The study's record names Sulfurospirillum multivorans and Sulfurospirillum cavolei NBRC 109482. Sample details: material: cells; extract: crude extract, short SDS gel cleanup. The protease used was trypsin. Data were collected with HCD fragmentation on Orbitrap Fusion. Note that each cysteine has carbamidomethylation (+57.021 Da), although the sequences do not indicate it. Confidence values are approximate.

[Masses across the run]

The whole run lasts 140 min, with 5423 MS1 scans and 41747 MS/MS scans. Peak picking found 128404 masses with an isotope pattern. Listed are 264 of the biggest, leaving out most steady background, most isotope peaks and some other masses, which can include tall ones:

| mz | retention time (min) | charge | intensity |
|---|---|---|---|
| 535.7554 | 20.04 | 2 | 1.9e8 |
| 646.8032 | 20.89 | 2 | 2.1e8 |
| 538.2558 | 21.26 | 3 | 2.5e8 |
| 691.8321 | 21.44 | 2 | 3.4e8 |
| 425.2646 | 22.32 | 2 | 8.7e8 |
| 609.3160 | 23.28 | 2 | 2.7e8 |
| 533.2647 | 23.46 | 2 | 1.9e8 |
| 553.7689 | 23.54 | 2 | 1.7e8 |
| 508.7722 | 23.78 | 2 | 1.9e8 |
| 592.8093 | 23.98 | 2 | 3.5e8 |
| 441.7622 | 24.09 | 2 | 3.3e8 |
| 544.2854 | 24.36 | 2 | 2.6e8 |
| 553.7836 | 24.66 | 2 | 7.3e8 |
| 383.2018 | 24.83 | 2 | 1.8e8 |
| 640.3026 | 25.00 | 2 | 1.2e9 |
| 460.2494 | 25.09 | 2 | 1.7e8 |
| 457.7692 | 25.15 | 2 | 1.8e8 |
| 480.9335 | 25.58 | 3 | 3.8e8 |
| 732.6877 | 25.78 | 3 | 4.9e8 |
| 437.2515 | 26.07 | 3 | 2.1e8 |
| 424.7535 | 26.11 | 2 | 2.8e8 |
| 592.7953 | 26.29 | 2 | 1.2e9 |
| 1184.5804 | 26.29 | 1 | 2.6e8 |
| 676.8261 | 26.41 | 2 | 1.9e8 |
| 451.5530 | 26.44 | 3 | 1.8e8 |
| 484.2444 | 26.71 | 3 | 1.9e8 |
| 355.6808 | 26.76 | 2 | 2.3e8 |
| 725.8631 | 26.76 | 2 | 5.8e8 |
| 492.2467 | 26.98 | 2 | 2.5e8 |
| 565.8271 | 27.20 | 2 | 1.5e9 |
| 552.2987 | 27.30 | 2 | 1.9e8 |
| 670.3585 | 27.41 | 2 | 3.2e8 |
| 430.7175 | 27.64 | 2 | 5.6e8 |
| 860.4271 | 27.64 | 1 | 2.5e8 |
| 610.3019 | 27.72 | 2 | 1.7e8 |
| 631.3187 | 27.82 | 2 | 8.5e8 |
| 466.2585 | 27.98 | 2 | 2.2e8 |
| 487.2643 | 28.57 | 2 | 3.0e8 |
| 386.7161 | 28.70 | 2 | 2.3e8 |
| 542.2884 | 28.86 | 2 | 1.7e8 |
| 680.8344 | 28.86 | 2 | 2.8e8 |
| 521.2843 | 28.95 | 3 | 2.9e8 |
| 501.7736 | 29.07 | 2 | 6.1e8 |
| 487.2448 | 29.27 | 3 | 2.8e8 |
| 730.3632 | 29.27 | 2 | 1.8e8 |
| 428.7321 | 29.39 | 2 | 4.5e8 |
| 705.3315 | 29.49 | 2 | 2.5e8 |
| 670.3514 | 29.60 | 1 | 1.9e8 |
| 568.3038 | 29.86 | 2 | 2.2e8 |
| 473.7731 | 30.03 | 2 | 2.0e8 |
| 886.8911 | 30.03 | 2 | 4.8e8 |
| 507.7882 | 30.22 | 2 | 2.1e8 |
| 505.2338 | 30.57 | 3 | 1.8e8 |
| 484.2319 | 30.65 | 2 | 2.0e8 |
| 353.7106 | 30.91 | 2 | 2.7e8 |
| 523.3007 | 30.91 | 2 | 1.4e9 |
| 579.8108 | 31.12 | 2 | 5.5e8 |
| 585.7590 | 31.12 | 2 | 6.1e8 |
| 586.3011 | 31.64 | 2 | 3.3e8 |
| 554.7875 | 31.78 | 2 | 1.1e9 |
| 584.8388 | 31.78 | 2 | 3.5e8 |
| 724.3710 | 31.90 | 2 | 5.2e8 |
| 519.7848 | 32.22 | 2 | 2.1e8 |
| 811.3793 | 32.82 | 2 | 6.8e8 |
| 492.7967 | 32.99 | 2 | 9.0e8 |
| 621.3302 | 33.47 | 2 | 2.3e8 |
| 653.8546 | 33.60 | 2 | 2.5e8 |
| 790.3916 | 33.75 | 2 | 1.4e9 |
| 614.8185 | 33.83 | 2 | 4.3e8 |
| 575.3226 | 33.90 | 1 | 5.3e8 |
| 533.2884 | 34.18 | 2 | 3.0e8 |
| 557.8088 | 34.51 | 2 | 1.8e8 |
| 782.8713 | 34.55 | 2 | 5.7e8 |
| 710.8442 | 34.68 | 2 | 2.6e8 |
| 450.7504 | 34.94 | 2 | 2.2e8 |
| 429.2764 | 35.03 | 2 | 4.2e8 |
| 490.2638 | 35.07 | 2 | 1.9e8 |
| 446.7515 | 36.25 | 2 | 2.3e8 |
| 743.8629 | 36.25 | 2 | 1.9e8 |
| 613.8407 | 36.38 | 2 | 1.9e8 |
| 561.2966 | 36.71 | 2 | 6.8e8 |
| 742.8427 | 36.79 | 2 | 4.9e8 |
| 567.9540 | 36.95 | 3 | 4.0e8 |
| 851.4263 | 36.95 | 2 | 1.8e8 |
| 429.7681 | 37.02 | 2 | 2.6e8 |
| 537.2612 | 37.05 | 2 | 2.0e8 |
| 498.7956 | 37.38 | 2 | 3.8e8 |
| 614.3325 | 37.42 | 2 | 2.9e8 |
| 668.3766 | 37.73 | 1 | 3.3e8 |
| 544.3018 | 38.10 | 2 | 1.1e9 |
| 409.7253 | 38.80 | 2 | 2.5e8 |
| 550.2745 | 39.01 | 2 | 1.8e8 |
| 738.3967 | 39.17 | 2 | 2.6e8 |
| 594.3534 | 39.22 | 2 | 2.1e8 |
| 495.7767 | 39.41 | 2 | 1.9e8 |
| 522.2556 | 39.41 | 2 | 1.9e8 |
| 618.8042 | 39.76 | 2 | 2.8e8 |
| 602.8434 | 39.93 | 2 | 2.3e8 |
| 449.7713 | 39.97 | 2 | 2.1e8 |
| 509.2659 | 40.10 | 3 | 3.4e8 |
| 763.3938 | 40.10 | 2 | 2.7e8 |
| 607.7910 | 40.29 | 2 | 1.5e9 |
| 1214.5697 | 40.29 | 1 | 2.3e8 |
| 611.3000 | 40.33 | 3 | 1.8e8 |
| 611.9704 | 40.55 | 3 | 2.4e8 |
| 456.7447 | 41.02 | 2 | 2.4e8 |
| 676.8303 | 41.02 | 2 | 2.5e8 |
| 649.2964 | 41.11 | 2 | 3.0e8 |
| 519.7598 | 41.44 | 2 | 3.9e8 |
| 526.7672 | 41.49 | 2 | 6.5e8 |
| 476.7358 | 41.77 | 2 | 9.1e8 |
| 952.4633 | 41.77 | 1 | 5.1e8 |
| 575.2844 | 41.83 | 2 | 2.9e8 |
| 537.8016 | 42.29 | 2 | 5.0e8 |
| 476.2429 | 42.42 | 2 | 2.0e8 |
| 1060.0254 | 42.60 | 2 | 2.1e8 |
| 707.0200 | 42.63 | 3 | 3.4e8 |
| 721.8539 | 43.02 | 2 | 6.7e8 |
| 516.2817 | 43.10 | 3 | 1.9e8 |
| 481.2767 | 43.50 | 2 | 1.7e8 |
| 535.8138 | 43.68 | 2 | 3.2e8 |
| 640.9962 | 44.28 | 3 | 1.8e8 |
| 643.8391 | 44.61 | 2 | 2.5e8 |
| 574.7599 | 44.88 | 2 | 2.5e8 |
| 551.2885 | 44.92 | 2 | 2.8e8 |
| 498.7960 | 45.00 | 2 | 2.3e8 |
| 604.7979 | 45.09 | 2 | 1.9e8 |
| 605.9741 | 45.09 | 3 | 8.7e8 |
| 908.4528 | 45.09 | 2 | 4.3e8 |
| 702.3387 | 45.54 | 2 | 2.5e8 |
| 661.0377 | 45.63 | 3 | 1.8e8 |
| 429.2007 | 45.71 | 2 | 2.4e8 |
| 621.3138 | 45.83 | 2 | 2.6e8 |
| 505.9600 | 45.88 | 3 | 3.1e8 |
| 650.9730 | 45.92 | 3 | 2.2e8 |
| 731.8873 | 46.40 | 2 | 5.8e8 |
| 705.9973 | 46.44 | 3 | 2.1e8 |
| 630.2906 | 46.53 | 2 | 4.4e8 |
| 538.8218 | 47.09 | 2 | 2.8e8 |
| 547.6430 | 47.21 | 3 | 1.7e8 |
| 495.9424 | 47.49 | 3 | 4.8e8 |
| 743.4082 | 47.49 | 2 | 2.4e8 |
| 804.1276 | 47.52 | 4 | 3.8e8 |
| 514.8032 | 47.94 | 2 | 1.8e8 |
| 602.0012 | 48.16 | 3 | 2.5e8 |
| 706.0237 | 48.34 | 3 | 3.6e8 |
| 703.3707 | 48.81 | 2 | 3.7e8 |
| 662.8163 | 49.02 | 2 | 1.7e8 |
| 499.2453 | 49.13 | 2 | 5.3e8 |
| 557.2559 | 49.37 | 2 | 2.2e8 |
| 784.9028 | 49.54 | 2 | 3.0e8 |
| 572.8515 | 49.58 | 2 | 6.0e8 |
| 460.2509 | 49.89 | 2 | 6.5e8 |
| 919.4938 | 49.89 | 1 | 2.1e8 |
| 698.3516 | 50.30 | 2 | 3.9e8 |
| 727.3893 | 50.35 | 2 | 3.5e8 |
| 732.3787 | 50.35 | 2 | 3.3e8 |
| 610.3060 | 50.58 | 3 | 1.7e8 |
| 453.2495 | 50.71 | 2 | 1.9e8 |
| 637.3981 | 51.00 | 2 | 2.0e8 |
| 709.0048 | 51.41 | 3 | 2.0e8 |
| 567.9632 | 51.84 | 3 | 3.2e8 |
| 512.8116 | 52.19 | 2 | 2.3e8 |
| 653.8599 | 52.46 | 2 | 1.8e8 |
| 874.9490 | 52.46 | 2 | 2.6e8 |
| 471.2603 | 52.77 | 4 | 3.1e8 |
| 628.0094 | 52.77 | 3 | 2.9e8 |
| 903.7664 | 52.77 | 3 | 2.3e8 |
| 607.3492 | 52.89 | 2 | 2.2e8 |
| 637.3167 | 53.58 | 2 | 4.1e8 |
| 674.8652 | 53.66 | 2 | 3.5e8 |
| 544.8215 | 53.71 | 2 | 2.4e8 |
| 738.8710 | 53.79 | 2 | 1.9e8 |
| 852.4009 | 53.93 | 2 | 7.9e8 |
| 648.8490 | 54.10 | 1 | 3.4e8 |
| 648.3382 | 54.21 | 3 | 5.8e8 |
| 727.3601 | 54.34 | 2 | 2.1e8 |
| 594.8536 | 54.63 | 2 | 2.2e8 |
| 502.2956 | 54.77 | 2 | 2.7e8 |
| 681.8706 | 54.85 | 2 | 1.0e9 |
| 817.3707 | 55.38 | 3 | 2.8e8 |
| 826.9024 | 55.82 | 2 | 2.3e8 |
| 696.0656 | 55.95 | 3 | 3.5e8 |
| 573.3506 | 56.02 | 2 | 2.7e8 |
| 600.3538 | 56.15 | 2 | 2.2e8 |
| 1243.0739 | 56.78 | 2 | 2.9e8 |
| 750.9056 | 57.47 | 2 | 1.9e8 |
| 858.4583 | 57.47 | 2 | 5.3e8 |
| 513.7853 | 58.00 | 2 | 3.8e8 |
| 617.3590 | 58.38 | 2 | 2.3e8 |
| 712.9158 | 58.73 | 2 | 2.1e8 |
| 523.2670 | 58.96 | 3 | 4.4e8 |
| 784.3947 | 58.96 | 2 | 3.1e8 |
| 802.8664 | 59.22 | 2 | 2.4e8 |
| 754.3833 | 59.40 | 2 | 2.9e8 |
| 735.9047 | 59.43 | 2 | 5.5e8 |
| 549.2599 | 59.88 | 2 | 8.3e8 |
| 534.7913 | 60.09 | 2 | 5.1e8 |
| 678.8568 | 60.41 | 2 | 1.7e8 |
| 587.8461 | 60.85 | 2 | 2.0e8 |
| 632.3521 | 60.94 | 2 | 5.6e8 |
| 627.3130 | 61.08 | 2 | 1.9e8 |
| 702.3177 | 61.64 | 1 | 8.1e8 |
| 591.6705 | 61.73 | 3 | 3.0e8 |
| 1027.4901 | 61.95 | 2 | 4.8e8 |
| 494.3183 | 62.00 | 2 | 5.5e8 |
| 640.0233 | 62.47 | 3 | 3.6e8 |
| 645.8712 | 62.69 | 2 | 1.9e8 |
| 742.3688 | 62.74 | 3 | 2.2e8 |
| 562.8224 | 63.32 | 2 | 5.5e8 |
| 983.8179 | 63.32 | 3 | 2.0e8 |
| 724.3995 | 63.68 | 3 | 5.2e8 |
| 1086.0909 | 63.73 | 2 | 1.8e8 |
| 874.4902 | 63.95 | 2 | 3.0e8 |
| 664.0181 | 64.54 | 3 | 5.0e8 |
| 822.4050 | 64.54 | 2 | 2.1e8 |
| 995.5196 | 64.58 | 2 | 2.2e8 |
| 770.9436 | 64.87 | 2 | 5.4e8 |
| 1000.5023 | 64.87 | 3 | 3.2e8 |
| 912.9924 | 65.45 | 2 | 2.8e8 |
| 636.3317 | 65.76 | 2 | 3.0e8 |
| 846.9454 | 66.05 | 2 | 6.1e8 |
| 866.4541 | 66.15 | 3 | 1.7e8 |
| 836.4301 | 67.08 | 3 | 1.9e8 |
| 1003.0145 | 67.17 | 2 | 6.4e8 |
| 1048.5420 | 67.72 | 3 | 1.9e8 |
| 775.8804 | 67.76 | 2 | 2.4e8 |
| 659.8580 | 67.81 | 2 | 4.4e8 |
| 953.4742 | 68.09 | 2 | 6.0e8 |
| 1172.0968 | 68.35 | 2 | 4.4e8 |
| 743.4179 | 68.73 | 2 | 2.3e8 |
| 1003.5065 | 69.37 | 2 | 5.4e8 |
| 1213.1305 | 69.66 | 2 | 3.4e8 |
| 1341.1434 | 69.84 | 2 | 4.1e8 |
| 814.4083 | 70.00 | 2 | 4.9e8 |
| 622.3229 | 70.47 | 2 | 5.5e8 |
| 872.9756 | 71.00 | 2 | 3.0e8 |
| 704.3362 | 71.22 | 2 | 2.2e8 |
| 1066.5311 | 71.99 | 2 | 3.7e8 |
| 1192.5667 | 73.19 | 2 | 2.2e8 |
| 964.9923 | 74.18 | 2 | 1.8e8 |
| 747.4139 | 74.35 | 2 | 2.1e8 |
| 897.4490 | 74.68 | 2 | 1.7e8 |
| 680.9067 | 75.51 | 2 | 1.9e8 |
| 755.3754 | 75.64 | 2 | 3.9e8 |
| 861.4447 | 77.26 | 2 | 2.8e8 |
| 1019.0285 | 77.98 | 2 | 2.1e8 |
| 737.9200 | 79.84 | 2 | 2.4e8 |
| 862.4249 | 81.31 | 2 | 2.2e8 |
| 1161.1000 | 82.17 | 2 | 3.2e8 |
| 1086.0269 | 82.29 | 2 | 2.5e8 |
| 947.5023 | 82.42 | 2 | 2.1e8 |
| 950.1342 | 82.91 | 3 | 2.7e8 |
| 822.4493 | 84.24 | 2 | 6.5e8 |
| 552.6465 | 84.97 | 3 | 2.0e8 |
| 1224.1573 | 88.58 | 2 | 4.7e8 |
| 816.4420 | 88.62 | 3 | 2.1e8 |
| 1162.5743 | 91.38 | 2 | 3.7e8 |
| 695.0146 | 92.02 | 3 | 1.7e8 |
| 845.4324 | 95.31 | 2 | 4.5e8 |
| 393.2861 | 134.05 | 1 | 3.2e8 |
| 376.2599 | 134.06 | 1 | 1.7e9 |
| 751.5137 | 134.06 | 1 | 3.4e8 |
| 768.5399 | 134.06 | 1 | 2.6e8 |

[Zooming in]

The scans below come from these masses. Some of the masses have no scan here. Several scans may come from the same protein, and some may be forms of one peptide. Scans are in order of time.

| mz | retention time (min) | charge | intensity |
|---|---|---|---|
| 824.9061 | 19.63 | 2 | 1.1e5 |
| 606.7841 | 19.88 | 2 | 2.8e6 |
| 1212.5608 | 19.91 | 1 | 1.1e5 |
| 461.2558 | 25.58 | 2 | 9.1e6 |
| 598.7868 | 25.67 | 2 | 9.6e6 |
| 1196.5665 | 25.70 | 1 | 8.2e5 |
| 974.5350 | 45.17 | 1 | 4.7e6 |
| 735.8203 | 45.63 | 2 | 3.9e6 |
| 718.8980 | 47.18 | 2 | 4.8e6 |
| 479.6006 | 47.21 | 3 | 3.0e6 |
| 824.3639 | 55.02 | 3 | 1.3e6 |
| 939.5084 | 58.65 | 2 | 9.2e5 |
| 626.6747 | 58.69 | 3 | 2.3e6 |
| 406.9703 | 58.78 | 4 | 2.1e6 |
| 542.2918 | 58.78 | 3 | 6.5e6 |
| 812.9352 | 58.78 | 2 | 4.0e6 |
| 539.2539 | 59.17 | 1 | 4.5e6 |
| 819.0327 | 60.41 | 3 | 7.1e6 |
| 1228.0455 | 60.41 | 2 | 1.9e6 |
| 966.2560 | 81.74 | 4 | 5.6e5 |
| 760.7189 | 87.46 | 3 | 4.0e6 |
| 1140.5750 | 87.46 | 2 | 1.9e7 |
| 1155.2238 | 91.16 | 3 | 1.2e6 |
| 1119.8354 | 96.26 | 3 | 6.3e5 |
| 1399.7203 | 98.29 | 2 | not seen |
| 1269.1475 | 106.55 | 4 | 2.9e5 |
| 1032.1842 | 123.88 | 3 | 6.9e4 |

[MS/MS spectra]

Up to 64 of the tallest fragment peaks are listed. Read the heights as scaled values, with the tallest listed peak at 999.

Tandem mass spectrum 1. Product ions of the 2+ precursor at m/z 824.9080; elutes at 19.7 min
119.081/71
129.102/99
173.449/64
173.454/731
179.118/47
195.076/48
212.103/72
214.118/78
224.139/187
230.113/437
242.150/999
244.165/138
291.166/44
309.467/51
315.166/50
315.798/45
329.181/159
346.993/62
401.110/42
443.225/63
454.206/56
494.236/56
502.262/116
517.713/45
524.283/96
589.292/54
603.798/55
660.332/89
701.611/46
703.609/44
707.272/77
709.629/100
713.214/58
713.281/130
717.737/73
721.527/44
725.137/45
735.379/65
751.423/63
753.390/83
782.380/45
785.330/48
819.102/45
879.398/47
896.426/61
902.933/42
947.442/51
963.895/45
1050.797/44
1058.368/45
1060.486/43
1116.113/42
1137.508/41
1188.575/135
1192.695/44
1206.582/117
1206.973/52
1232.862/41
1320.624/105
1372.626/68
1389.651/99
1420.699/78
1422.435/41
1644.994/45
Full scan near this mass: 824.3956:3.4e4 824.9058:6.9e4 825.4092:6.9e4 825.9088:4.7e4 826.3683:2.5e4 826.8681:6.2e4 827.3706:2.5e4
Best match: none found

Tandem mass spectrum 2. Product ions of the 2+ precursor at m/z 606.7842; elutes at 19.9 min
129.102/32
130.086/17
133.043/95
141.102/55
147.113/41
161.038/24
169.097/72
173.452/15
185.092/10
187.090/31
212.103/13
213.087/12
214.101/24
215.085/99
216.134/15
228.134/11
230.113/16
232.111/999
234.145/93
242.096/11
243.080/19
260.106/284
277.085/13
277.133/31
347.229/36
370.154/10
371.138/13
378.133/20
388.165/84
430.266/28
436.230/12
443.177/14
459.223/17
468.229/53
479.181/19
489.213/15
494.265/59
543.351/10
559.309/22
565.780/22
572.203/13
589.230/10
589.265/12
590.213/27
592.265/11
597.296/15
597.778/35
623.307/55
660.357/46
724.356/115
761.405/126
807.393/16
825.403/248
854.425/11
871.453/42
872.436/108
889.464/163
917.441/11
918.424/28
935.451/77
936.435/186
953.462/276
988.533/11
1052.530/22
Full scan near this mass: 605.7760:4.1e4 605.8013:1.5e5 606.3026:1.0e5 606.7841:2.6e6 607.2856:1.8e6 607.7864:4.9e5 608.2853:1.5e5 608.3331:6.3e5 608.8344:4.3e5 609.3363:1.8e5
Best match: CVQTTEM(+15.99)ISK 99%
Peak identities:
129.10  y1-H2O
130.09  y1-NH3
133.04  a1
147.11  y1
212.10  internal QT-H2O
216.13  y2-H2O
228.13  internal VQ
230.11  internal QT
232.11  a2
234.15  y2
242.10  b2-H2O
260.11  b2
277.09  internal EM(+15.99)
347.23  y3
370.15  b3-H2O
371.14  b3-NH3
378.13  internal TEM(+15.99)
388.17  b3
430.27  y4-CH4SO
468.23  y8-H2O²⁺
479.18  internal TTEM(+15.99)
489.21  b4
494.27  y4
559.31  y5-CH4SO
597.78  p-H2O²⁺
623.31  y5
660.36  y6-CH4SO
724.36  y6
761.41  y7-CH4SO
807.39  y7-H2O
825.40  y7
889.46  y8-CH4SO
935.45  y8-H2O
936.44  y8-NH3
953.46  y8
988.53  y9-CH4SO
1052.53  y9

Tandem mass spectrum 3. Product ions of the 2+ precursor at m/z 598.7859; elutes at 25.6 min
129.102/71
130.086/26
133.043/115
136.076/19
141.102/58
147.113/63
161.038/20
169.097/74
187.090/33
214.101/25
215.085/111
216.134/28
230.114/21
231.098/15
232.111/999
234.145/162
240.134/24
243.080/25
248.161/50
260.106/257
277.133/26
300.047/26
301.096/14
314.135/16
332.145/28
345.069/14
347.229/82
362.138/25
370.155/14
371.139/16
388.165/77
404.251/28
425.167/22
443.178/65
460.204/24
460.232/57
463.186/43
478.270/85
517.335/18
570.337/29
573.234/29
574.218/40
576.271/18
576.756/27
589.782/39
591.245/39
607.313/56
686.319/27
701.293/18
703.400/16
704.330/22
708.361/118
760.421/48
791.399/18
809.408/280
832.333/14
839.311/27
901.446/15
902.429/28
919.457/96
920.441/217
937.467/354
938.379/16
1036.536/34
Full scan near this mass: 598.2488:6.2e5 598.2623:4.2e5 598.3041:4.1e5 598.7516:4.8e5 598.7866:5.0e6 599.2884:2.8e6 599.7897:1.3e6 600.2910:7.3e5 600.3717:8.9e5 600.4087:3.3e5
Relative to scan 2, this peptide measures about 16.00 Da lighter. The peaks in common include scan 2's b2, b3, y1, y2 and y3. Moved by the same mass: scan 2's y4 to 478.27, y5 to 607.31, y6 to 708.36, y7 to 809.41, y8 to 937.47.
Best match: CVQTTEMISK 99%
Peak identities:
129.10  y1-H2O
130.09  y1-NH3
133.04  a1
147.11  y1
216.13  y2-H2O
230.11  internal QT
231.10  internal TE
232.11  a2
234.15  y2
260.11  b2
314.14  internal TTE-H2O
332.15  internal TTE
347.23  y3
362.14  internal TEM
370.16  b3-H2O
371.14  b3-NH3
388.17  b3
460.20  internal QTTE
460.23  y8-H2O²⁺
463.19  internal TTEM
478.27  y4
573.23  b5-NH3
589.78  p-H2O²⁺
607.31  y5
701.29  b6-H2O
708.36  y6
791.40  y7-H2O
809.41  y7
832.33  b7-H2O
919.46  y8-H2O
920.44  y8-NH3
937.47  y8
1036.54  y9

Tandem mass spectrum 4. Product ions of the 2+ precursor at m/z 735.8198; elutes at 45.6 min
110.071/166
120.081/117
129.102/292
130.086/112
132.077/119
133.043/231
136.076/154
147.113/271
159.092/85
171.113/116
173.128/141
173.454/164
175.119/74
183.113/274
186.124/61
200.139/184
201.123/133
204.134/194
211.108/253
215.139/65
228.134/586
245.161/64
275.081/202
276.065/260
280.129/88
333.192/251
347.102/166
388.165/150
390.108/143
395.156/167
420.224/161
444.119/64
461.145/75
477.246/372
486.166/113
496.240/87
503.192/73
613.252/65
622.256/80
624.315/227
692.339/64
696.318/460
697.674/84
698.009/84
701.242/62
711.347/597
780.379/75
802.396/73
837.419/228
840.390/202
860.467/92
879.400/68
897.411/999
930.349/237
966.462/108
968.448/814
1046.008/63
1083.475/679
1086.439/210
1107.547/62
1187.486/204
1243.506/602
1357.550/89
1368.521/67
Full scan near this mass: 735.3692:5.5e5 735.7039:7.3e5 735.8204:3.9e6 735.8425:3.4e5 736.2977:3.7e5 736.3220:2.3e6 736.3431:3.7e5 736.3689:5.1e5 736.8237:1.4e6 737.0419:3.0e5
Best match: LNCDAGESFGSWK 99%
Peak identities:
120.08  Imm-F
129.10  y1-H2O
130.09  y1-NH3
133.04  Imm-C(cam)
147.11  y1
159.09  Imm-W
200.14  a2
211.11  b2-NH3
228.13  b2
275.08  internal NC
276.07  internal CD
333.19  y2
347.10  internal CDA
388.17  b3
390.11  internal NCD
420.22  y3
461.15  internal NCDA
477.25  y4
486.17  b4-NH3
503.19  b4
613.25  y11-H2O²⁺
622.26  y11²⁺
624.32  y5
711.35  y6
840.39  y7
879.40  y8-H2O
897.41  y8
968.45  y9
1083.48  y10
1243.51  y11
1357.55  y12

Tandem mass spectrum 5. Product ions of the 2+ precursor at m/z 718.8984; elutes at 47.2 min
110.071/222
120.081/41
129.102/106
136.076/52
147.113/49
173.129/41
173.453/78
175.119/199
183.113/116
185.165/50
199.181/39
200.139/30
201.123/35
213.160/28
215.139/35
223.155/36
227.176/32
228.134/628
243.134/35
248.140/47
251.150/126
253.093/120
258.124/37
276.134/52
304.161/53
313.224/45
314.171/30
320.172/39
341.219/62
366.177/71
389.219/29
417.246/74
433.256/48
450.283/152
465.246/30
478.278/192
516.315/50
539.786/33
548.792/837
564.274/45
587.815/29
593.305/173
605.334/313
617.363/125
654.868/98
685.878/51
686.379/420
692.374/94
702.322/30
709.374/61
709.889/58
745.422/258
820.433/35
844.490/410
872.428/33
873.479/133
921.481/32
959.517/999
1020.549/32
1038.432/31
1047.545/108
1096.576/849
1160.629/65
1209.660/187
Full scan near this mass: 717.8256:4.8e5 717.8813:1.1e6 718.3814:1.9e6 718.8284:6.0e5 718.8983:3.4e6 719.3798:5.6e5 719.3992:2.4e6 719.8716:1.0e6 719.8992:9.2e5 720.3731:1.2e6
Best match: GAVLHDVQTVIER 99%
Peak identities:
110.07  Imm-H
173.13  internal TV-CO
175.12  y1
183.11  internal TV-H2O
185.17  internal VL-CO
200.14  a3
201.12  internal TV
213.16  internal VL
215.14  internal IE-CO
223.16  internal LH-CO
228.13  b3
243.13  internal IE
251.15  internal LH
253.09  internal HD
304.16  y2
313.22  a4
341.22  b4
366.18  internal LHD
417.25  y3
450.28  a5
465.25  internal VLHD
478.28  b5
516.32  y4
539.79  y9-H2O²⁺
548.79  y9²⁺
593.31  b6
605.33  y10²⁺
617.36  y5
654.87  y11²⁺
692.37  b7
709.89  p-H2O²⁺
745.42  y6
820.43  b8
844.49  y7
921.48  b9
959.52  y8
1020.55  b10
1096.58  y9
1209.66  y10
Likely interfering peptide: QFISSPLVASSGSR, charge 2, m/z 718.38; its peaks: b2 276.13, b3 389.22, y6 564.27, y9 873.48, y11 1047.55, y12 1160.63

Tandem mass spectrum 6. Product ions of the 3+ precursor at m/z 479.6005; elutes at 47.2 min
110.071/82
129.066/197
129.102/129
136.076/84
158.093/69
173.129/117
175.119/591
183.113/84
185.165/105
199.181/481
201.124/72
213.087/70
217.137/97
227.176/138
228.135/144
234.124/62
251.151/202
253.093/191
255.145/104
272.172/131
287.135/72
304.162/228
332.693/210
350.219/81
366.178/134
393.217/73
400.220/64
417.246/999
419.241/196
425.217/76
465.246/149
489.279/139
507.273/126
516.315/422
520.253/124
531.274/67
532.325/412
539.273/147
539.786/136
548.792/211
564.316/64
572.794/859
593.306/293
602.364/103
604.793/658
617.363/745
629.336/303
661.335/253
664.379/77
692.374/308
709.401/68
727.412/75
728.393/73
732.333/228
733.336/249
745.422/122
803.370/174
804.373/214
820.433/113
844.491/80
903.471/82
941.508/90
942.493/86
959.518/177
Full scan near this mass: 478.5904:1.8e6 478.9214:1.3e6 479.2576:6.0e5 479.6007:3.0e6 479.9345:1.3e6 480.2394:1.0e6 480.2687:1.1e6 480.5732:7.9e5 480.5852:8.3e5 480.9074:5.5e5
Same neutral mass as scan 5, in a different charge state and at about the same time. Shared peaks include that scan's y2, y3, y4, y5, y6, y7, y8 and y9²⁺.
Best match: GAVLHDVQTVIER 99%
Peak identities:
110.07  Imm-H
129.07  b2
158.09  y1-NH3
173.13  internal TV-CO
175.12  y1
183.11  internal TV-H2O
201.12  internal TV
228.14  b3
251.15  internal LH
253.09  internal HD
287.14  y2-NH3
304.16  y2
350.22  internal VLH
366.18  internal LHD
400.22  y3-NH3
417.25  y3
465.25  internal VLHD
516.32  y4
539.79  y9-H2O²⁺
548.79  y9²⁺
593.31  b6
617.36  y5
664.38  a7
692.37  b7
727.41  y6-H2O
728.39  y6-NH3
745.42  y6
820.43  b8
844.49  y7
903.47  b9-H2O
941.51  y8-H2O
942.49  y8-NH3
959.52  y8

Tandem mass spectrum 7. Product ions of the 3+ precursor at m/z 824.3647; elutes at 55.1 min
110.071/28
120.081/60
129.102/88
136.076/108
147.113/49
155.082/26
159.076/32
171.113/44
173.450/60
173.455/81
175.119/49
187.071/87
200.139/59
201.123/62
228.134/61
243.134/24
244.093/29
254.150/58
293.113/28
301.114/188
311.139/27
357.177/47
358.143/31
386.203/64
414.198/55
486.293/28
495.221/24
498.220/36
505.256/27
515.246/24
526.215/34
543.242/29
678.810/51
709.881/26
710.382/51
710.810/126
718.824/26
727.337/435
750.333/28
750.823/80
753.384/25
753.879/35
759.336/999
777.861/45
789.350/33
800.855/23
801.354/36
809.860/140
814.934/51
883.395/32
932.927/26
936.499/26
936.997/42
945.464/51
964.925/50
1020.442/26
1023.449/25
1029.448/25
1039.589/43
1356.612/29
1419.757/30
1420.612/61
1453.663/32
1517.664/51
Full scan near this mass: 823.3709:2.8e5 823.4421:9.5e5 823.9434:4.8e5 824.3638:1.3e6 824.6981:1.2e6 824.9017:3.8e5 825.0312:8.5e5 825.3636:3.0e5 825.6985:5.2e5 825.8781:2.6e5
Best match: GENLEYFTPPNGESFHM(+15.99)MAQR 95%
Peak identities:
110.07  Imm-H
120.08  Imm-F
136.08  Imm-Y
159.08  a2
175.12  y1
187.07  b2
200.14  internal NL-CO
228.13  internal NL
243.13  internal LE
244.09  internal EN
293.11  internal EY
301.11  b3
311.14  internal YF
357.18  internal ENL
386.20  a4
414.20  b4
495.22  internal PPNGE
505.26  y4
515.25  a5
526.22  b5-NH3
543.24  b5
678.81  y12-CH4SO²⁺
710.81  y12²⁺
727.34  y13-CH4SO²⁺
750.33  y13-H2O²⁺
750.82  y13-NH3²⁺
759.34  y13²⁺
777.86  y14-CH4SO²⁺
789.35  y6
800.86  y14-H2O²⁺
801.35  y14-NH3²⁺
809.86  y14²⁺
883.40  y15²⁺
932.93  y16-CH4SO²⁺
964.93  y16²⁺
1020.44  y17-H2O²⁺
1023.45  y8
1029.45  y17²⁺
1356.61  y12-CH4SO
1420.61  y12
1453.66  y13-CH4SO
1517.66  y13

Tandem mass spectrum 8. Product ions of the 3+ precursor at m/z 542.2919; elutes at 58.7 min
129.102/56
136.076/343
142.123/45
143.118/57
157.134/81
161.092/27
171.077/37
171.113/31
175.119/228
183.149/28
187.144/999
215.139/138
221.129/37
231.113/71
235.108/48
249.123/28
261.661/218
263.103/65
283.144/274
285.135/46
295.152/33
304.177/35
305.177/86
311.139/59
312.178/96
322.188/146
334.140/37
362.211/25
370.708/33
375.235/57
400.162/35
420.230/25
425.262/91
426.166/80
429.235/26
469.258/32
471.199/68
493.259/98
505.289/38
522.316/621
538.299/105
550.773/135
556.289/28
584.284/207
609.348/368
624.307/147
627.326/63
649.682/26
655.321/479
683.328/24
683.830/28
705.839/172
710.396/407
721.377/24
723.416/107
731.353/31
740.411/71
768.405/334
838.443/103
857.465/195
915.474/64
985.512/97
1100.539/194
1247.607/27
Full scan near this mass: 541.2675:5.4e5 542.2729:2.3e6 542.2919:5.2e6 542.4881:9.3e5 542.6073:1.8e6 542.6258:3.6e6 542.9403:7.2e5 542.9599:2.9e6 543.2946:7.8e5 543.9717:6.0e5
Best match: AIHFDAIFTSPLHR 99%
Peak identities:
157.13  a2
175.12  y1
221.13  internal FT-CO
231.11  internal FT-H2O
235.11  internal FD-CO
249.12  internal FT
261.66  y4²⁺
263.10  internal FD
285.14  internal HF
295.15  y2-NH3
304.18  b3-H2O
305.18  y5²⁺
312.18  y2
322.19  b3
334.14  internal FDA
362.21  internal IFT
400.16  internal HFD
420.23  y7-H2O²⁺
425.26  y3
429.24  y7²⁺
469.26  b4
471.20  internal HFDA
505.29  y4-NH3
522.32  y4
556.29  a5
584.28  b5
609.35  y5
627.33  a6
655.32  b6
710.40  y6
740.41  a7
768.41  b7
857.47  y7
915.47  b8

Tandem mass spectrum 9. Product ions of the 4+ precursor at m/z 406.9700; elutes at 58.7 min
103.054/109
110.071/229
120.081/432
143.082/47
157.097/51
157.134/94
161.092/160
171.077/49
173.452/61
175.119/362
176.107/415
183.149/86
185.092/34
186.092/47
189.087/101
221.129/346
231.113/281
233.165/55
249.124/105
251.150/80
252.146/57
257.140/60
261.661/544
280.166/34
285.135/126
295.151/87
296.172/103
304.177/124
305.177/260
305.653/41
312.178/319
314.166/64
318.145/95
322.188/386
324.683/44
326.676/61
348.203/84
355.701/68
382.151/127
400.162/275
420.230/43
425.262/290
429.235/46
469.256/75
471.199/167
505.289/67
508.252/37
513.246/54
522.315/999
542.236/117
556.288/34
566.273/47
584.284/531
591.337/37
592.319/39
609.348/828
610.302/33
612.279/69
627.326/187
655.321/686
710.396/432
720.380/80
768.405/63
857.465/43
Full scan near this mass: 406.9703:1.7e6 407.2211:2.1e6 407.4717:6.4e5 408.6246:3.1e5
The same neutral mass as scan 8, at another charge and at about the same time. The peaks in common include that scan's y3, y4, y4²⁺, y5, y5²⁺, y6, y7 and y7²⁺.
Best match: AIHFDAIFTSPLHR 99%
Peak identities:
110.07  Imm-H
120.08  Imm-F
157.10  internal SP-CO
157.13  a2
161.09  internal TS-CO
171.08  internal TS-H2O
175.12  y1
185.09  internal SP
189.09  internal TS
221.13  internal FT-CO
231.11  internal FT-H2O
249.12  internal FT
251.15  internal IH
257.14  internal HF-CO
261.66  y4²⁺
285.14  internal HF
295.15  y2-NH3
296.17  y5-H2O²⁺
304.18  b3-H2O
305.18  y5²⁺
312.18  y2
322.19  b3
326.68  y11⁴⁺
348.20  internal PLH
355.70  y6²⁺
400.16  internal HFD
420.23  y7-H2O²⁺
425.26  y3
429.24  y7²⁺
469.26  b4
471.20  internal HFDA
505.29  y4-NH3
513.25  internal IHFD
522.32  y4
556.29  a5
566.27  b5-H2O
584.28  b5
591.34  y5-H2O
592.32  y5-NH3
609.35  y5
627.33  a6
655.32  b6
710.40  y6
768.41  b7
857.47  y7

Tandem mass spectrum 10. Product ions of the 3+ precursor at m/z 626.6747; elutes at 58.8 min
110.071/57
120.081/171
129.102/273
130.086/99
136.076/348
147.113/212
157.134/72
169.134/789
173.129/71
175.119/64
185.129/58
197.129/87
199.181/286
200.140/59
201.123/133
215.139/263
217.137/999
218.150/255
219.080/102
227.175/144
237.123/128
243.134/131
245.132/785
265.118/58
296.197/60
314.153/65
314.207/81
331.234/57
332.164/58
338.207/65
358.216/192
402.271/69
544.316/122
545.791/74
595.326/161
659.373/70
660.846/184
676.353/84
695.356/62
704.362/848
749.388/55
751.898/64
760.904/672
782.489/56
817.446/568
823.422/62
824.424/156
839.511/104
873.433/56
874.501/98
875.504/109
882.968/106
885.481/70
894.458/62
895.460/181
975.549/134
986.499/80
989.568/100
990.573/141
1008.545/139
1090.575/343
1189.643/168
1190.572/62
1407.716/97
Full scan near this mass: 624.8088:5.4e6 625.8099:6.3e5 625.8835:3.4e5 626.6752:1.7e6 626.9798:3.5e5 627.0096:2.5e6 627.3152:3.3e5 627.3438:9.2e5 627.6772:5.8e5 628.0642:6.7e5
Best match: LMILSMVDTSKQEAIAK 99%
Peak identities:
129.10  y1-H2O
130.09  y1-NH3
147.11  y1
157.13  internal AI-CO
185.13  internal AI
199.18  internal IL-CO
200.14  y2-H2O
201.12  y2-NH3
217.14  a2
218.15  y2
219.08  internal SM
227.18  internal IL
245.13  b2
314.15  internal LSM-H2O
314.21  y3-NH3
331.23  y3
332.16  internal LSM
358.22  b3
402.27  y4
545.79  y10²⁺
595.33  y11²⁺
659.37  y6
660.85  y12²⁺
695.36  y13-H2O²⁺
704.36  y13²⁺
751.90  y14-H2O²⁺
760.90  y14²⁺
817.45  y15²⁺
874.50  y8
875.50  y8 iso1
882.97  y16²⁺
975.55  y9
986.50  b9-H2O
1090.58  y10
1189.64  y11
1407.72  y13

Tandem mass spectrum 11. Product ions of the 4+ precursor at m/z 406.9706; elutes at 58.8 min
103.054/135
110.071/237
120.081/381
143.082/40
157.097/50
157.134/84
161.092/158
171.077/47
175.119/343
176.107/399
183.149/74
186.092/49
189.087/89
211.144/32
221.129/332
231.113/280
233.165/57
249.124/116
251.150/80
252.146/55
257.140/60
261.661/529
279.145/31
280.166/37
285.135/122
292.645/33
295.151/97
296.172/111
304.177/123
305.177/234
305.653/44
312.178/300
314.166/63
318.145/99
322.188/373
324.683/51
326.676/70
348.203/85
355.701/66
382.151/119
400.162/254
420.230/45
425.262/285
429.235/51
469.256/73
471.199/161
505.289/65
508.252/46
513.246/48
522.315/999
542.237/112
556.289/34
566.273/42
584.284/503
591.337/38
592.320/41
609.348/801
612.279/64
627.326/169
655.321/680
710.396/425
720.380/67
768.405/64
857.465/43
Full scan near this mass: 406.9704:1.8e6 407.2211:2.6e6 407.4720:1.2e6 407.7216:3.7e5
Same neutral mass as scan 8, at another charge and at about the same time. Recurring here: that scan's y3, y4, y4²⁺, y5, y5²⁺, y6, y7 and y7²⁺.
Best match: AIHFDAIFTSPLHR 99%
Peak identities:
110.07  Imm-H
120.08  Imm-F
157.13  a2
161.09  internal TS-CO
171.08  internal TS-H2O
175.12  y1
183.15  internal PL-CO
189.09  internal TS
211.14  internal PL
221.13  internal FT-CO
231.11  internal FT-H2O
249.12  internal FT
251.15  internal IH
257.14  internal HF-CO
261.66  y4²⁺
285.14  internal HF
292.65  b5²⁺
295.15  y2-NH3
296.17  y5-H2O²⁺
304.18  b3-H2O
305.18  y5²⁺
312.18  y2
322.19  b3
326.68  y11⁴⁺
348.20  internal PLH
355.70  y6²⁺
400.16  internal HFD
420.23  y7-H2O²⁺
425.26  y3
429.24  y7²⁺
469.26  b4
471.20  internal HFDA
505.29  y4-NH3
513.25  internal IHFD
522.32  y4
556.29  a5
566.27  b5-H2O
584.28  b5
591.34  y5-H2O
592.32  y5-NH3
609.35  y5
627.33  a6
655.32  b6
710.40  y6
768.41  b7
857.47  y7

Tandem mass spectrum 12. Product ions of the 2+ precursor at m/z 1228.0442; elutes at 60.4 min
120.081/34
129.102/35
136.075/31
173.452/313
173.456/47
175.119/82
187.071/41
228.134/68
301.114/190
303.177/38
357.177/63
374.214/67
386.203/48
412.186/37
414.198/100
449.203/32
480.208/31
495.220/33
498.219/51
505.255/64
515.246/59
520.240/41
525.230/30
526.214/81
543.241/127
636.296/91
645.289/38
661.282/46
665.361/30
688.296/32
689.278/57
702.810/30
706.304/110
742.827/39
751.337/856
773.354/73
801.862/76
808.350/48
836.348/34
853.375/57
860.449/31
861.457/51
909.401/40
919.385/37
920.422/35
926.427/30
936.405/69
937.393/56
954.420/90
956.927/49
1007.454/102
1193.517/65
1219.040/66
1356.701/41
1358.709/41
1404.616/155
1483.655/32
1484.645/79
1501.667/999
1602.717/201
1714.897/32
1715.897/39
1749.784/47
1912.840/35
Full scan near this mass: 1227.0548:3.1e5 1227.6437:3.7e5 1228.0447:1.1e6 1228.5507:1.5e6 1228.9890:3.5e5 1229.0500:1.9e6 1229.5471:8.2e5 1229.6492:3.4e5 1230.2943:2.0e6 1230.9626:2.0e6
Compared with scan 7, the neutral mass is about 16.00 Da lighter. Shared peaks include that scan's b2, b3, b4, b5, y1 and y4. Moved by the same mass, divided by the ion's charge: that scan's y6 to 773.35, y8 to 1007.45, y12 to 1404.62, y12²⁺ to 702.81, y13 to 1501.67.
Best match: GENLEYFTPPNGESFHMMAQR 99%
Peak identities:
120.08  Imm-F
136.08  Imm-Y
175.12  y1
187.07  b2
228.13  internal NL
301.11  b3
303.18  y2
357.18  internal ENL
374.21  y3
386.20  a4
412.19  internal YFT
414.20  b4
495.22  internal PPNGE
505.26  y4
515.25  a5
520.24  internal NLEY
525.23  b5-H2O
526.21  b5-NH3
543.24  b5
636.30  y5
688.30  b6-H2O
689.28  b6-NH3
702.81  y12²⁺
706.30  b6
742.83  y13-NH3²⁺
751.34  y13²⁺
773.35  y6
801.86  y14²⁺
836.35  b7-NH3
853.38  b7
920.42  y7
926.43  a8
936.41  b8-H2O
937.39  b8-NH3
954.42  b8
956.93  y16²⁺
1007.45  y8
1193.52  y10
1219.04  p-H2O²⁺
1404.62  y12
1483.66  y13-H2O
1484.65  y13-NH3
1501.67  y13
1602.72  y14
1749.78  y15
1912.84  y16

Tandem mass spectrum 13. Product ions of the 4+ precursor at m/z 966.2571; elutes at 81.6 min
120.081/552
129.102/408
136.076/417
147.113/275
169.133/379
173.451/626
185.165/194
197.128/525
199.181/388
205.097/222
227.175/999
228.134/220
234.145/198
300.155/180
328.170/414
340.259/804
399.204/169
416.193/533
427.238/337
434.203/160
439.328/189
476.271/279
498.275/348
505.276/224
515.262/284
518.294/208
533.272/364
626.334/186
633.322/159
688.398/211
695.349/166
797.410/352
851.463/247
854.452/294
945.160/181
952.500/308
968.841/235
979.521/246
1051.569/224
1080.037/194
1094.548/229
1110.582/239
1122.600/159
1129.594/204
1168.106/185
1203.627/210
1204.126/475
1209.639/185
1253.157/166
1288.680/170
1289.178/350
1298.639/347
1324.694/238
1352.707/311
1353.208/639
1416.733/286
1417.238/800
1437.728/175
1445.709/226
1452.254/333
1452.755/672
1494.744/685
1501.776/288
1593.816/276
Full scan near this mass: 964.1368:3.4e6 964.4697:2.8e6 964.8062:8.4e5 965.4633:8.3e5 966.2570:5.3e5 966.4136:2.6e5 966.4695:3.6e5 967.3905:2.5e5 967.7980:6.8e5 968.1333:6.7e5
Best match: no peptide assigned

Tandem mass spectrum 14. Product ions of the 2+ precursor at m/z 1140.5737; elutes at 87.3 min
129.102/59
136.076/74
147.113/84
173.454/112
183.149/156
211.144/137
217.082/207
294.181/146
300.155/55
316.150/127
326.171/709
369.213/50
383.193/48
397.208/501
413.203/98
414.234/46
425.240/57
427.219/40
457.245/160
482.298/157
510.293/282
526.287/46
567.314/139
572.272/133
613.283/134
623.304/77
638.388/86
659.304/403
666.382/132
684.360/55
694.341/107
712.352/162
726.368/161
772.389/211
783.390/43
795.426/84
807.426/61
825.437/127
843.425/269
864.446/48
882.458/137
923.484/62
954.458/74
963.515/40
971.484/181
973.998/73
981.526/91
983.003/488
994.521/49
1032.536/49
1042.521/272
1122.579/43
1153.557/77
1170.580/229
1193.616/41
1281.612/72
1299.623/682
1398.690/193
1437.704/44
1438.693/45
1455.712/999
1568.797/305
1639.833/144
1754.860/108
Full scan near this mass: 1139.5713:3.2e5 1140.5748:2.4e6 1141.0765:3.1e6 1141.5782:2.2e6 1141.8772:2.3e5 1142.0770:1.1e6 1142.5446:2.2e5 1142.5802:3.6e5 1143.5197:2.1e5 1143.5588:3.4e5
Best match: TDVPLDALGVEQAQALSDYFK 99%
Peak identities:
129.10  y1-H2O
136.08  Imm-Y
147.11  y1
183.15  internal PL-CO
211.14  internal PL
217.08  b2
294.18  y2
300.16  internal LDA
316.15  b3
326.17  internal PLD
397.21  internal PLDA
413.20  b4
425.24  internal DVPL
457.25  y3
510.29  internal PLDAL
526.29  b5
567.31  internal PLDALG
572.27  y4
623.30  b6-H2O
659.30  y5
684.36  a7
694.34  b7-H2O
712.35  b7
772.39  y6
807.43  b8-H2O
825.44  b8
843.43  y7
864.45  b9-H2O
882.46  b9
954.46  y8-NH3
963.52  b10-H2O
971.48  y8
974.00  y18-H2O²⁺
981.53  b10
983.00  y18²⁺
1032.54  y19²⁺
1042.52  y9
1153.56  y10-NH3
1170.58  y10
1281.61  y11-H2O
1299.62  y11
1398.69  y12
1438.69  y13-NH3
1455.71  y13
1568.80  y14
1639.83  y15
1754.86  y16

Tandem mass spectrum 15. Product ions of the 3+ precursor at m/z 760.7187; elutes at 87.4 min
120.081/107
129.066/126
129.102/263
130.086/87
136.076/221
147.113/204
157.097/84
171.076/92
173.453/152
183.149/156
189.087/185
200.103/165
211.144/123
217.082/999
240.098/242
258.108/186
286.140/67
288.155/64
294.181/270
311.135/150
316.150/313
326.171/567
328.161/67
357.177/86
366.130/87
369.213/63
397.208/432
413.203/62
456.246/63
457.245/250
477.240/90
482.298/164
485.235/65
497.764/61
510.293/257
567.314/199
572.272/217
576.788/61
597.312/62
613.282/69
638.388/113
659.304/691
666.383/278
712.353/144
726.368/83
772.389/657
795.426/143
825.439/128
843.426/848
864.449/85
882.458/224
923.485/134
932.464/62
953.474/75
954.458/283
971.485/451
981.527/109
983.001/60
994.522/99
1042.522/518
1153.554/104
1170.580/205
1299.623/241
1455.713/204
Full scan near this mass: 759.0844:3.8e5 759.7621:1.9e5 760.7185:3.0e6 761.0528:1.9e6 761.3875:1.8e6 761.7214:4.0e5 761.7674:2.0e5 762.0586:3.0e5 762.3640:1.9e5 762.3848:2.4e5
Same neutral mass as scan 14, in a different charge state and at about the same time. Recurring here: that scan's y6, y7, y8, y9, y10, y11, y13 and y18²⁺.
Best match: TDVPLDALGVEQAQALSDYFK 99%
Peak identities:
120.08  Imm-F
129.10  y1-H2O
130.09  y1-NH3
136.08  Imm-Y
147.11  y1
157.10  internal GV
183.15  internal PL-CO
189.09  a2
200.10  internal QA
211.14  internal PL
217.08  b2
240.10  internal EQ-H2O
258.11  internal EQ
286.14  internal GVE
288.16  a3
294.18  y2
316.15  b3
326.17  internal PLD
328.16  internal QAQ
357.18  internal VEQ
366.13  internal SDY
397.21  internal PLDA
413.20  b4
457.25  y3
477.24  y8-H2O²⁺
510.29  internal PLDAL
567.31  internal PLDALG
572.27  y4
576.79  y10-H2O²⁺
659.30  y5
712.35  b7
772.39  y6
825.44  b8
843.43  y7
864.45  b9-H2O
882.46  b9
953.47  y8-H2O
954.46  y8-NH3
971.49  y8
981.53  b10
983.00  y18²⁺
1042.52  y9
1153.55  y10-NH3
1170.58  y10
1299.62  y11
1455.71  y13

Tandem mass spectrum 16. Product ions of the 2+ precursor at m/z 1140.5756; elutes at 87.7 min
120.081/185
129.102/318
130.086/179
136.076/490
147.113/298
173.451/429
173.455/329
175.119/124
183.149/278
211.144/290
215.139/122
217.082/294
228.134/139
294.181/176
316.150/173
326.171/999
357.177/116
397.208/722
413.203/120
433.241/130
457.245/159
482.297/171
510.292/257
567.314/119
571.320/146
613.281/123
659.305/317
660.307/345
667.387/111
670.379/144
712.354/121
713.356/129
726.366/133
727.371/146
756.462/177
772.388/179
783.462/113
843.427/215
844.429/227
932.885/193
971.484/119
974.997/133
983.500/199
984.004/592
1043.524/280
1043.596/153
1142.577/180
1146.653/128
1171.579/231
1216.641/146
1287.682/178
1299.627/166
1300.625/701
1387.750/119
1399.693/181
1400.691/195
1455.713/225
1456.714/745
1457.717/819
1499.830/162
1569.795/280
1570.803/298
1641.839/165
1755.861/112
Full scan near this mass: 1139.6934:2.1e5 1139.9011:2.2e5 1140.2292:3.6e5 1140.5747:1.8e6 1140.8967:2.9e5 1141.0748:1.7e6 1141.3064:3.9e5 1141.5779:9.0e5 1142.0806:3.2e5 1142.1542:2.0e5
The same neutral mass as scan 15, in a different charge state and at about the same time. Shared peaks include that scan's y2, y3, y5, y6, y7, y8, y11 and y13.
Best match: TDVPLDALGVEQAQALSDYFK 99%
Peak identities:
120.08  Imm-F
129.10  y1-H2O
130.09  y1-NH3
136.08  Imm-Y
147.11  y1
217.08  b2
294.18  y2
316.15  b3
326.17  internal PLD
357.18  internal VEQ
397.21  internal PLDA
413.20  b4
457.25  y3
510.29  internal PLDAL
567.31  internal PLDALG
659.31  y5
712.35  b7
772.39  y6
843.43  y7
844.43  y7 iso1
971.48  y8
1299.63  y11
1455.71  y13

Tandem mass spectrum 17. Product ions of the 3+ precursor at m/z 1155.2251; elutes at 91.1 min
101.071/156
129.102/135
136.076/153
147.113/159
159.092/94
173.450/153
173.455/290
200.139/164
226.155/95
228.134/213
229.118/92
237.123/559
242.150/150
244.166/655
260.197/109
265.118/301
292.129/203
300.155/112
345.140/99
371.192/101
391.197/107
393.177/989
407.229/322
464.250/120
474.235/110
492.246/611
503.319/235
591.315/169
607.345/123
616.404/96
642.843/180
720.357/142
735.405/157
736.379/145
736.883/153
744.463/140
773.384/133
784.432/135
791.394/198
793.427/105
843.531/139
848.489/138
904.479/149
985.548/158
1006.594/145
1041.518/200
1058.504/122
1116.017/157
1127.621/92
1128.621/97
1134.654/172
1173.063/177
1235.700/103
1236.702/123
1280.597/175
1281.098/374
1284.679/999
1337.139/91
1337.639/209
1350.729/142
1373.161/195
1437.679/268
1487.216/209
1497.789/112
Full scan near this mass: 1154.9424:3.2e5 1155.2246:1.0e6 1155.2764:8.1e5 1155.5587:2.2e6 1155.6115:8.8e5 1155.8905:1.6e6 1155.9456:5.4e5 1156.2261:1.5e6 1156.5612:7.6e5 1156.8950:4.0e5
Best match: TYQVVEALSEIDMGDWENVPMAHIQSLYPK 99%
Peak identities:
101.07  Imm-Q
129.10  y1-H2O
136.08  Imm-Y
147.11  y1
159.09  Imm-W
200.14  internal QV-CO
226.16  y2-H2O
228.13  internal QV
229.12  internal VE
237.12  a2
244.17  y2
265.12  b2
292.13  internal YQ
300.16  internal VEA
391.20  internal YQV
393.18  b3
407.23  y3
464.25  a4
474.24  b4-H2O
492.25  b4
591.32  b5
607.35  y5
642.84  y11²⁺
720.36  b6
735.41  y6
773.38  b7-H2O
791.39  b7
848.49  y7
904.48  b8
985.55  y8
1058.50  y18²⁺
1116.02  y19²⁺
1280.60  y22²⁺
1281.10  y22²⁺ iso1
1284.68  y11
1337.14  y23²⁺
1337.64  y23²⁺ iso1
1497.79  y13
Likely interfering peptide: LQEVTGRPFVTAGDLVEATQDTGAYVQISGVLK, charge 3, m/z 1154.94; its peaks: b2 242.15, y2 260.20, b3 371.19, y5 503.32, y6 616.40, y7 744.46, b7 784.43, y8 843.53, y9 1006.59, b10 1127.62, y11 1134.65, y12 1235.70, y13 1350.73

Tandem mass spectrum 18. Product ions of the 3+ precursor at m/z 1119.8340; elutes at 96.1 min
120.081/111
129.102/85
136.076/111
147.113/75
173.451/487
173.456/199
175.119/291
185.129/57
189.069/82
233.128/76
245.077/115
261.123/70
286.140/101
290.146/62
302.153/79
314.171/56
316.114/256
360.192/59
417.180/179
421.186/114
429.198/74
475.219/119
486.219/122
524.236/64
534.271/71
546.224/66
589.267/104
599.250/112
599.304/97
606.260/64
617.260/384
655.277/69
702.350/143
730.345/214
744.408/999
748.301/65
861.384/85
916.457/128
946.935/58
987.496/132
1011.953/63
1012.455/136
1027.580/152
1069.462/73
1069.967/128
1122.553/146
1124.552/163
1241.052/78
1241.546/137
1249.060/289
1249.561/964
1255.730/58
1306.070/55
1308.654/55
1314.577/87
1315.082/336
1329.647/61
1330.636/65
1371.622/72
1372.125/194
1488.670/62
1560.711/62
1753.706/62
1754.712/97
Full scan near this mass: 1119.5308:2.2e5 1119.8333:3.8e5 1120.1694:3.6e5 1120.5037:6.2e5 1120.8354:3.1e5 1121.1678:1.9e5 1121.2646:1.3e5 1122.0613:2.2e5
Best match: MGLDEAIMPYVDMANFACGFHAGDPLIMDR 99%
Peak identities:
120.08  Imm-F
136.08  Imm-Y
175.12  y1
185.13  internal AI
189.07  b2
233.13  internal PY-CO
245.08  internal DE
261.12  internal PY
286.14  internal GLD
290.15  y2
302.15  b3
314.17  internal EAI
316.11  internal DEA
360.19  internal PYV
417.18  b4
421.19  y3
429.20  internal LDEA
475.22  internal PYVD
534.27  y4
546.22  b5
589.27  a6
599.25  b6-H2O
606.26  internal PYVDM
617.26  b6
702.35  a7
730.35  b7
744.41  y6
861.38  b8
916.46  y8
987.50  y9
1011.95  y18²⁺
1012.46  y18²⁺ iso1
1069.46  y19²⁺
1069.97  y19²⁺ iso1
1124.55  y10
1249.06  y22²⁺
1306.07  y23-NH3²⁺
1314.58  y23²⁺
1488.67  y13

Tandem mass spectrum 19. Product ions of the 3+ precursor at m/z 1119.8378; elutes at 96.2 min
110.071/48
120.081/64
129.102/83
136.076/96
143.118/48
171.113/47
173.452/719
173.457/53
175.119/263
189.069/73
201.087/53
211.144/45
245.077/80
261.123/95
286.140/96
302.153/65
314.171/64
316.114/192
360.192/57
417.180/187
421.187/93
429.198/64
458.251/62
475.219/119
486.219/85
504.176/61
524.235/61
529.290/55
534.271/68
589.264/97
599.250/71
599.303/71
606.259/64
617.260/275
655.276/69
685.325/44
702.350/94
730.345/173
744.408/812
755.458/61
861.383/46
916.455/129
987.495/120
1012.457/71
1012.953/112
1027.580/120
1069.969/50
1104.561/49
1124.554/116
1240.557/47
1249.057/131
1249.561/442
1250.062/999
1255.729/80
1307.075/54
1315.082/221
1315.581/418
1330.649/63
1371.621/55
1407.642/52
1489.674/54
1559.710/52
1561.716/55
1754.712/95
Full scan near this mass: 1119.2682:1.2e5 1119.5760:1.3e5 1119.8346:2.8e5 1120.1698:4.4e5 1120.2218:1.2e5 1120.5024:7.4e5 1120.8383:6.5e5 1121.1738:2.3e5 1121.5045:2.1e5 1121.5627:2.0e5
Same precursor as scan 18 and at about the same time. Recurring here: scan 18's y1, y3, y4, y6, y8, y9, y10 and y22²⁺.
Best match: MGLDEAIMPYVDMANFACGFHAGDPLIMDR 90%
Peak identities:
110.07  Imm-H
120.08  Imm-F
136.08  Imm-Y
175.12  y1
189.07  b2
286.14  internal GLD
302.15  b3
314.17  internal EAI
316.11  internal DEA
360.19  internal PYV
417.18  b4
421.19  y3
429.20  internal LDEA
475.22  internal PYVD
534.27  y4
589.26  a6
599.25  b6-H2O
606.26  internal PYVDM
617.26  b6
702.35  a7
730.35  b7
744.41  y6
861.38  b8
916.46  y8
987.50  y9
1124.55  y10
1249.06  y22²⁺
1559.71  y14

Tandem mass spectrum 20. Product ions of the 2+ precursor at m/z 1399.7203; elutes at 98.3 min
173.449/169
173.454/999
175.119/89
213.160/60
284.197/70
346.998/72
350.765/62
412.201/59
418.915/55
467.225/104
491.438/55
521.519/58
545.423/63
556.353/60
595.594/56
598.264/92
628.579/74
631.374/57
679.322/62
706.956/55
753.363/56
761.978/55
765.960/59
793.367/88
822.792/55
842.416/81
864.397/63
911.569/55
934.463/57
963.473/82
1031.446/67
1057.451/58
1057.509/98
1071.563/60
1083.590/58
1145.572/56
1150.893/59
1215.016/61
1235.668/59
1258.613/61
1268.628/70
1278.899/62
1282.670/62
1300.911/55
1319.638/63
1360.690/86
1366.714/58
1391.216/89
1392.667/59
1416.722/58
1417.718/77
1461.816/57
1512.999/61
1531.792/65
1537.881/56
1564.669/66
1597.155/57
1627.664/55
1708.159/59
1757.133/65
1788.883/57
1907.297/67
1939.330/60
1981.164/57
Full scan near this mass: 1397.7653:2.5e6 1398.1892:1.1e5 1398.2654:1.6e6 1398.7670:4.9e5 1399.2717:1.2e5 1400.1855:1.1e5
Best match: QGNLAMINPIGSAIVENIGLNPFMER 90%
Peak identities:
175.12  y1
467.23  b5-NH3
598.26  b6-NH3
679.32  y5
793.37  y6
842.42  b8
963.47  y8
1319.64  y11
1391.22  p-NH3²⁺
1531.79  y13

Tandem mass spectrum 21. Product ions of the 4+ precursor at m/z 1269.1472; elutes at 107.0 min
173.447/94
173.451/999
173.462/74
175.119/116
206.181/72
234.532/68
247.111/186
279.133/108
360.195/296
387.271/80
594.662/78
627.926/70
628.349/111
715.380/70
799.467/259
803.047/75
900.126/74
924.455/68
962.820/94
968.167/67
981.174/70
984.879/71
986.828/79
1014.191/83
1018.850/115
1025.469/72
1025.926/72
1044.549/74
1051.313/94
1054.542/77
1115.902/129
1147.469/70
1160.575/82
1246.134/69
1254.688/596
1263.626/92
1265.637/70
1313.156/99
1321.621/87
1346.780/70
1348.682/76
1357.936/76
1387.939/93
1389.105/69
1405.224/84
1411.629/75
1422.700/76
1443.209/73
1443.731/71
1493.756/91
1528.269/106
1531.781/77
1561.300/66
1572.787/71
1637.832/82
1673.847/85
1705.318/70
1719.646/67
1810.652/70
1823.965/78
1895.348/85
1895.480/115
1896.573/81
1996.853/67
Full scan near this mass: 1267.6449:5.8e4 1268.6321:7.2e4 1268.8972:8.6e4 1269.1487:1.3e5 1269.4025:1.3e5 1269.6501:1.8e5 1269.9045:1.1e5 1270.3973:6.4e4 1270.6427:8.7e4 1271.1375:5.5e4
Best match: no reliable match

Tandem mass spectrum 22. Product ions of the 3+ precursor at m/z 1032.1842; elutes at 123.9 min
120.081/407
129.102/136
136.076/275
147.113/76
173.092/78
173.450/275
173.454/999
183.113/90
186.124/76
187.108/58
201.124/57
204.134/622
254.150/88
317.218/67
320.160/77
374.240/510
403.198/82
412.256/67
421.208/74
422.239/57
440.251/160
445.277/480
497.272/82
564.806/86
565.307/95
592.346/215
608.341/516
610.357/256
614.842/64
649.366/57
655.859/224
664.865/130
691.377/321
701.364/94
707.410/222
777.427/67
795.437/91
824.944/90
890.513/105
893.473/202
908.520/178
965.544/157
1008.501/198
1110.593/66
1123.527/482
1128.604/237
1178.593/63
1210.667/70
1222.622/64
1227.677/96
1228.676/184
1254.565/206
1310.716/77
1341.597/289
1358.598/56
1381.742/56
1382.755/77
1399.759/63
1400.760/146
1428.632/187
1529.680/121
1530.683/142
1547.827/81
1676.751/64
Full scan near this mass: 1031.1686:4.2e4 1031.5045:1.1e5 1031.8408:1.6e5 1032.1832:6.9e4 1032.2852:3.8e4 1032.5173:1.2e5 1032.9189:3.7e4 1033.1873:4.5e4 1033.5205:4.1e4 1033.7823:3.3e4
Best match: unassigned

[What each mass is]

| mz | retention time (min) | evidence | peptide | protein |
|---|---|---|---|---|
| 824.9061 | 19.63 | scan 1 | not assigned | - |
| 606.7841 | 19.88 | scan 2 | CVQTTEM(+15.99)ISK | Alpha-ribazole-5'-phosphate phosphatase (A0AA86E322) |
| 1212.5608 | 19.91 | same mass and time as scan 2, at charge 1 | CVQTTEM(+15.99)ISK | Alpha-ribazole-5'-phosphate phosphatase (A0AA86E322) |
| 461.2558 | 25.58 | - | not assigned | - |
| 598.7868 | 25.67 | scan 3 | CVQTTEMISK | Alpha-ribazole-5'-phosphate phosphatase (A0AA86E322) |
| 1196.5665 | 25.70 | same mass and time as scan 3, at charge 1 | CVQTTEMISK | Alpha-ribazole-5'-phosphate phosphatase (A0AA86E322) |
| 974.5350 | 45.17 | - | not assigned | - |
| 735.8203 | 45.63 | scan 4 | LNCDAGESFGSWK | pxpA |
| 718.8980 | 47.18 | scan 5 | GAVLHDVQTVIER | pxpA |
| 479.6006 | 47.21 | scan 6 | GAVLHDVQTVIER | pxpA |
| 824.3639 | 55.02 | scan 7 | GENLEYFTPPNGESFHM(+15.99)MAQR | Alpha-ribazole-5'-phosphate phosphatase (A0AA86E322) |
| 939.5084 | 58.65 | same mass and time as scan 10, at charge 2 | LMILSMVDTSKQEAIAK | pxpA |
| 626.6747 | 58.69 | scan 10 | LMILSMVDTSKQEAIAK | pxpA |
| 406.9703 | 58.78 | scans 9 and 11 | AIHFDAIFTSPLHR | Alpha-ribazole-5'-phosphate phosphatase (A0AA86E322) |
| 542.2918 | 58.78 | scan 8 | AIHFDAIFTSPLHR | Alpha-ribazole-5'-phosphate phosphatase (A0AA86E322) |
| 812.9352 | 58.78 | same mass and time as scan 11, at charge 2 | AIHFDAIFTSPLHR | Alpha-ribazole-5'-phosphate phosphatase (A0AA86E322) |
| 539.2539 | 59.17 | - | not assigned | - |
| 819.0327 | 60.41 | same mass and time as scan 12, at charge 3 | GENLEYFTPPNGESFHMMAQR | Alpha-ribazole-5'-phosphate phosphatase (A0AA86E322) |
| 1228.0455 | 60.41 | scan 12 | GENLEYFTPPNGESFHMMAQR | Alpha-ribazole-5'-phosphate phosphatase (A0AA86E322) |
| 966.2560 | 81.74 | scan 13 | not assigned | - |
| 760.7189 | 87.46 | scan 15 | TDVPLDALGVEQAQALSDYFK | Alpha-ribazole-5'-phosphate phosphatase (A0AA86E322) |
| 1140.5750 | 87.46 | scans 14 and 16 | TDVPLDALGVEQAQALSDYFK | Alpha-ribazole-5'-phosphate phosphatase (A0AA86E322) |
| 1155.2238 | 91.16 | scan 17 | TYQVVEALSEIDMGDWENVPMAHIQSLYPK | Alpha-ribazole-5'-phosphate phosphatase (A0AA86E322) |
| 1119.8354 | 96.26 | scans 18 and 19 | MGLDEAIMPYVDMANFACGFHAGDPLIMDR | pxpA |
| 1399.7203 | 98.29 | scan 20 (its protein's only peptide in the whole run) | QGNLAMINPIGSAIVENIGLNPFMER | ATP-grasp family protein (A0AA86DZB3) (rests on one peptide) |
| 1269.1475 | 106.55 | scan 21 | not assigned | - |
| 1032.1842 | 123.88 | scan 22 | not assigned | - |

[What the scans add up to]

- Scans 2, 3, 7, 8, 9, 11, 12, 14, 15, 16 and 17: 5 peptides of Alpha-ribazole-5'-phosphate phosphatase (SMUL_2092, A0AA86E322). These scans cover residues 25-99 and 105-125 of its 193 residues.
- Scans 4, 5, 6, 10, 18 and 19: 4 peptides of 5-oxoprolinase subunit A (pxpA, A0AA86ANZ8). These scans cover residues 5-47, 141-157 and 186-198 of its 243 residues.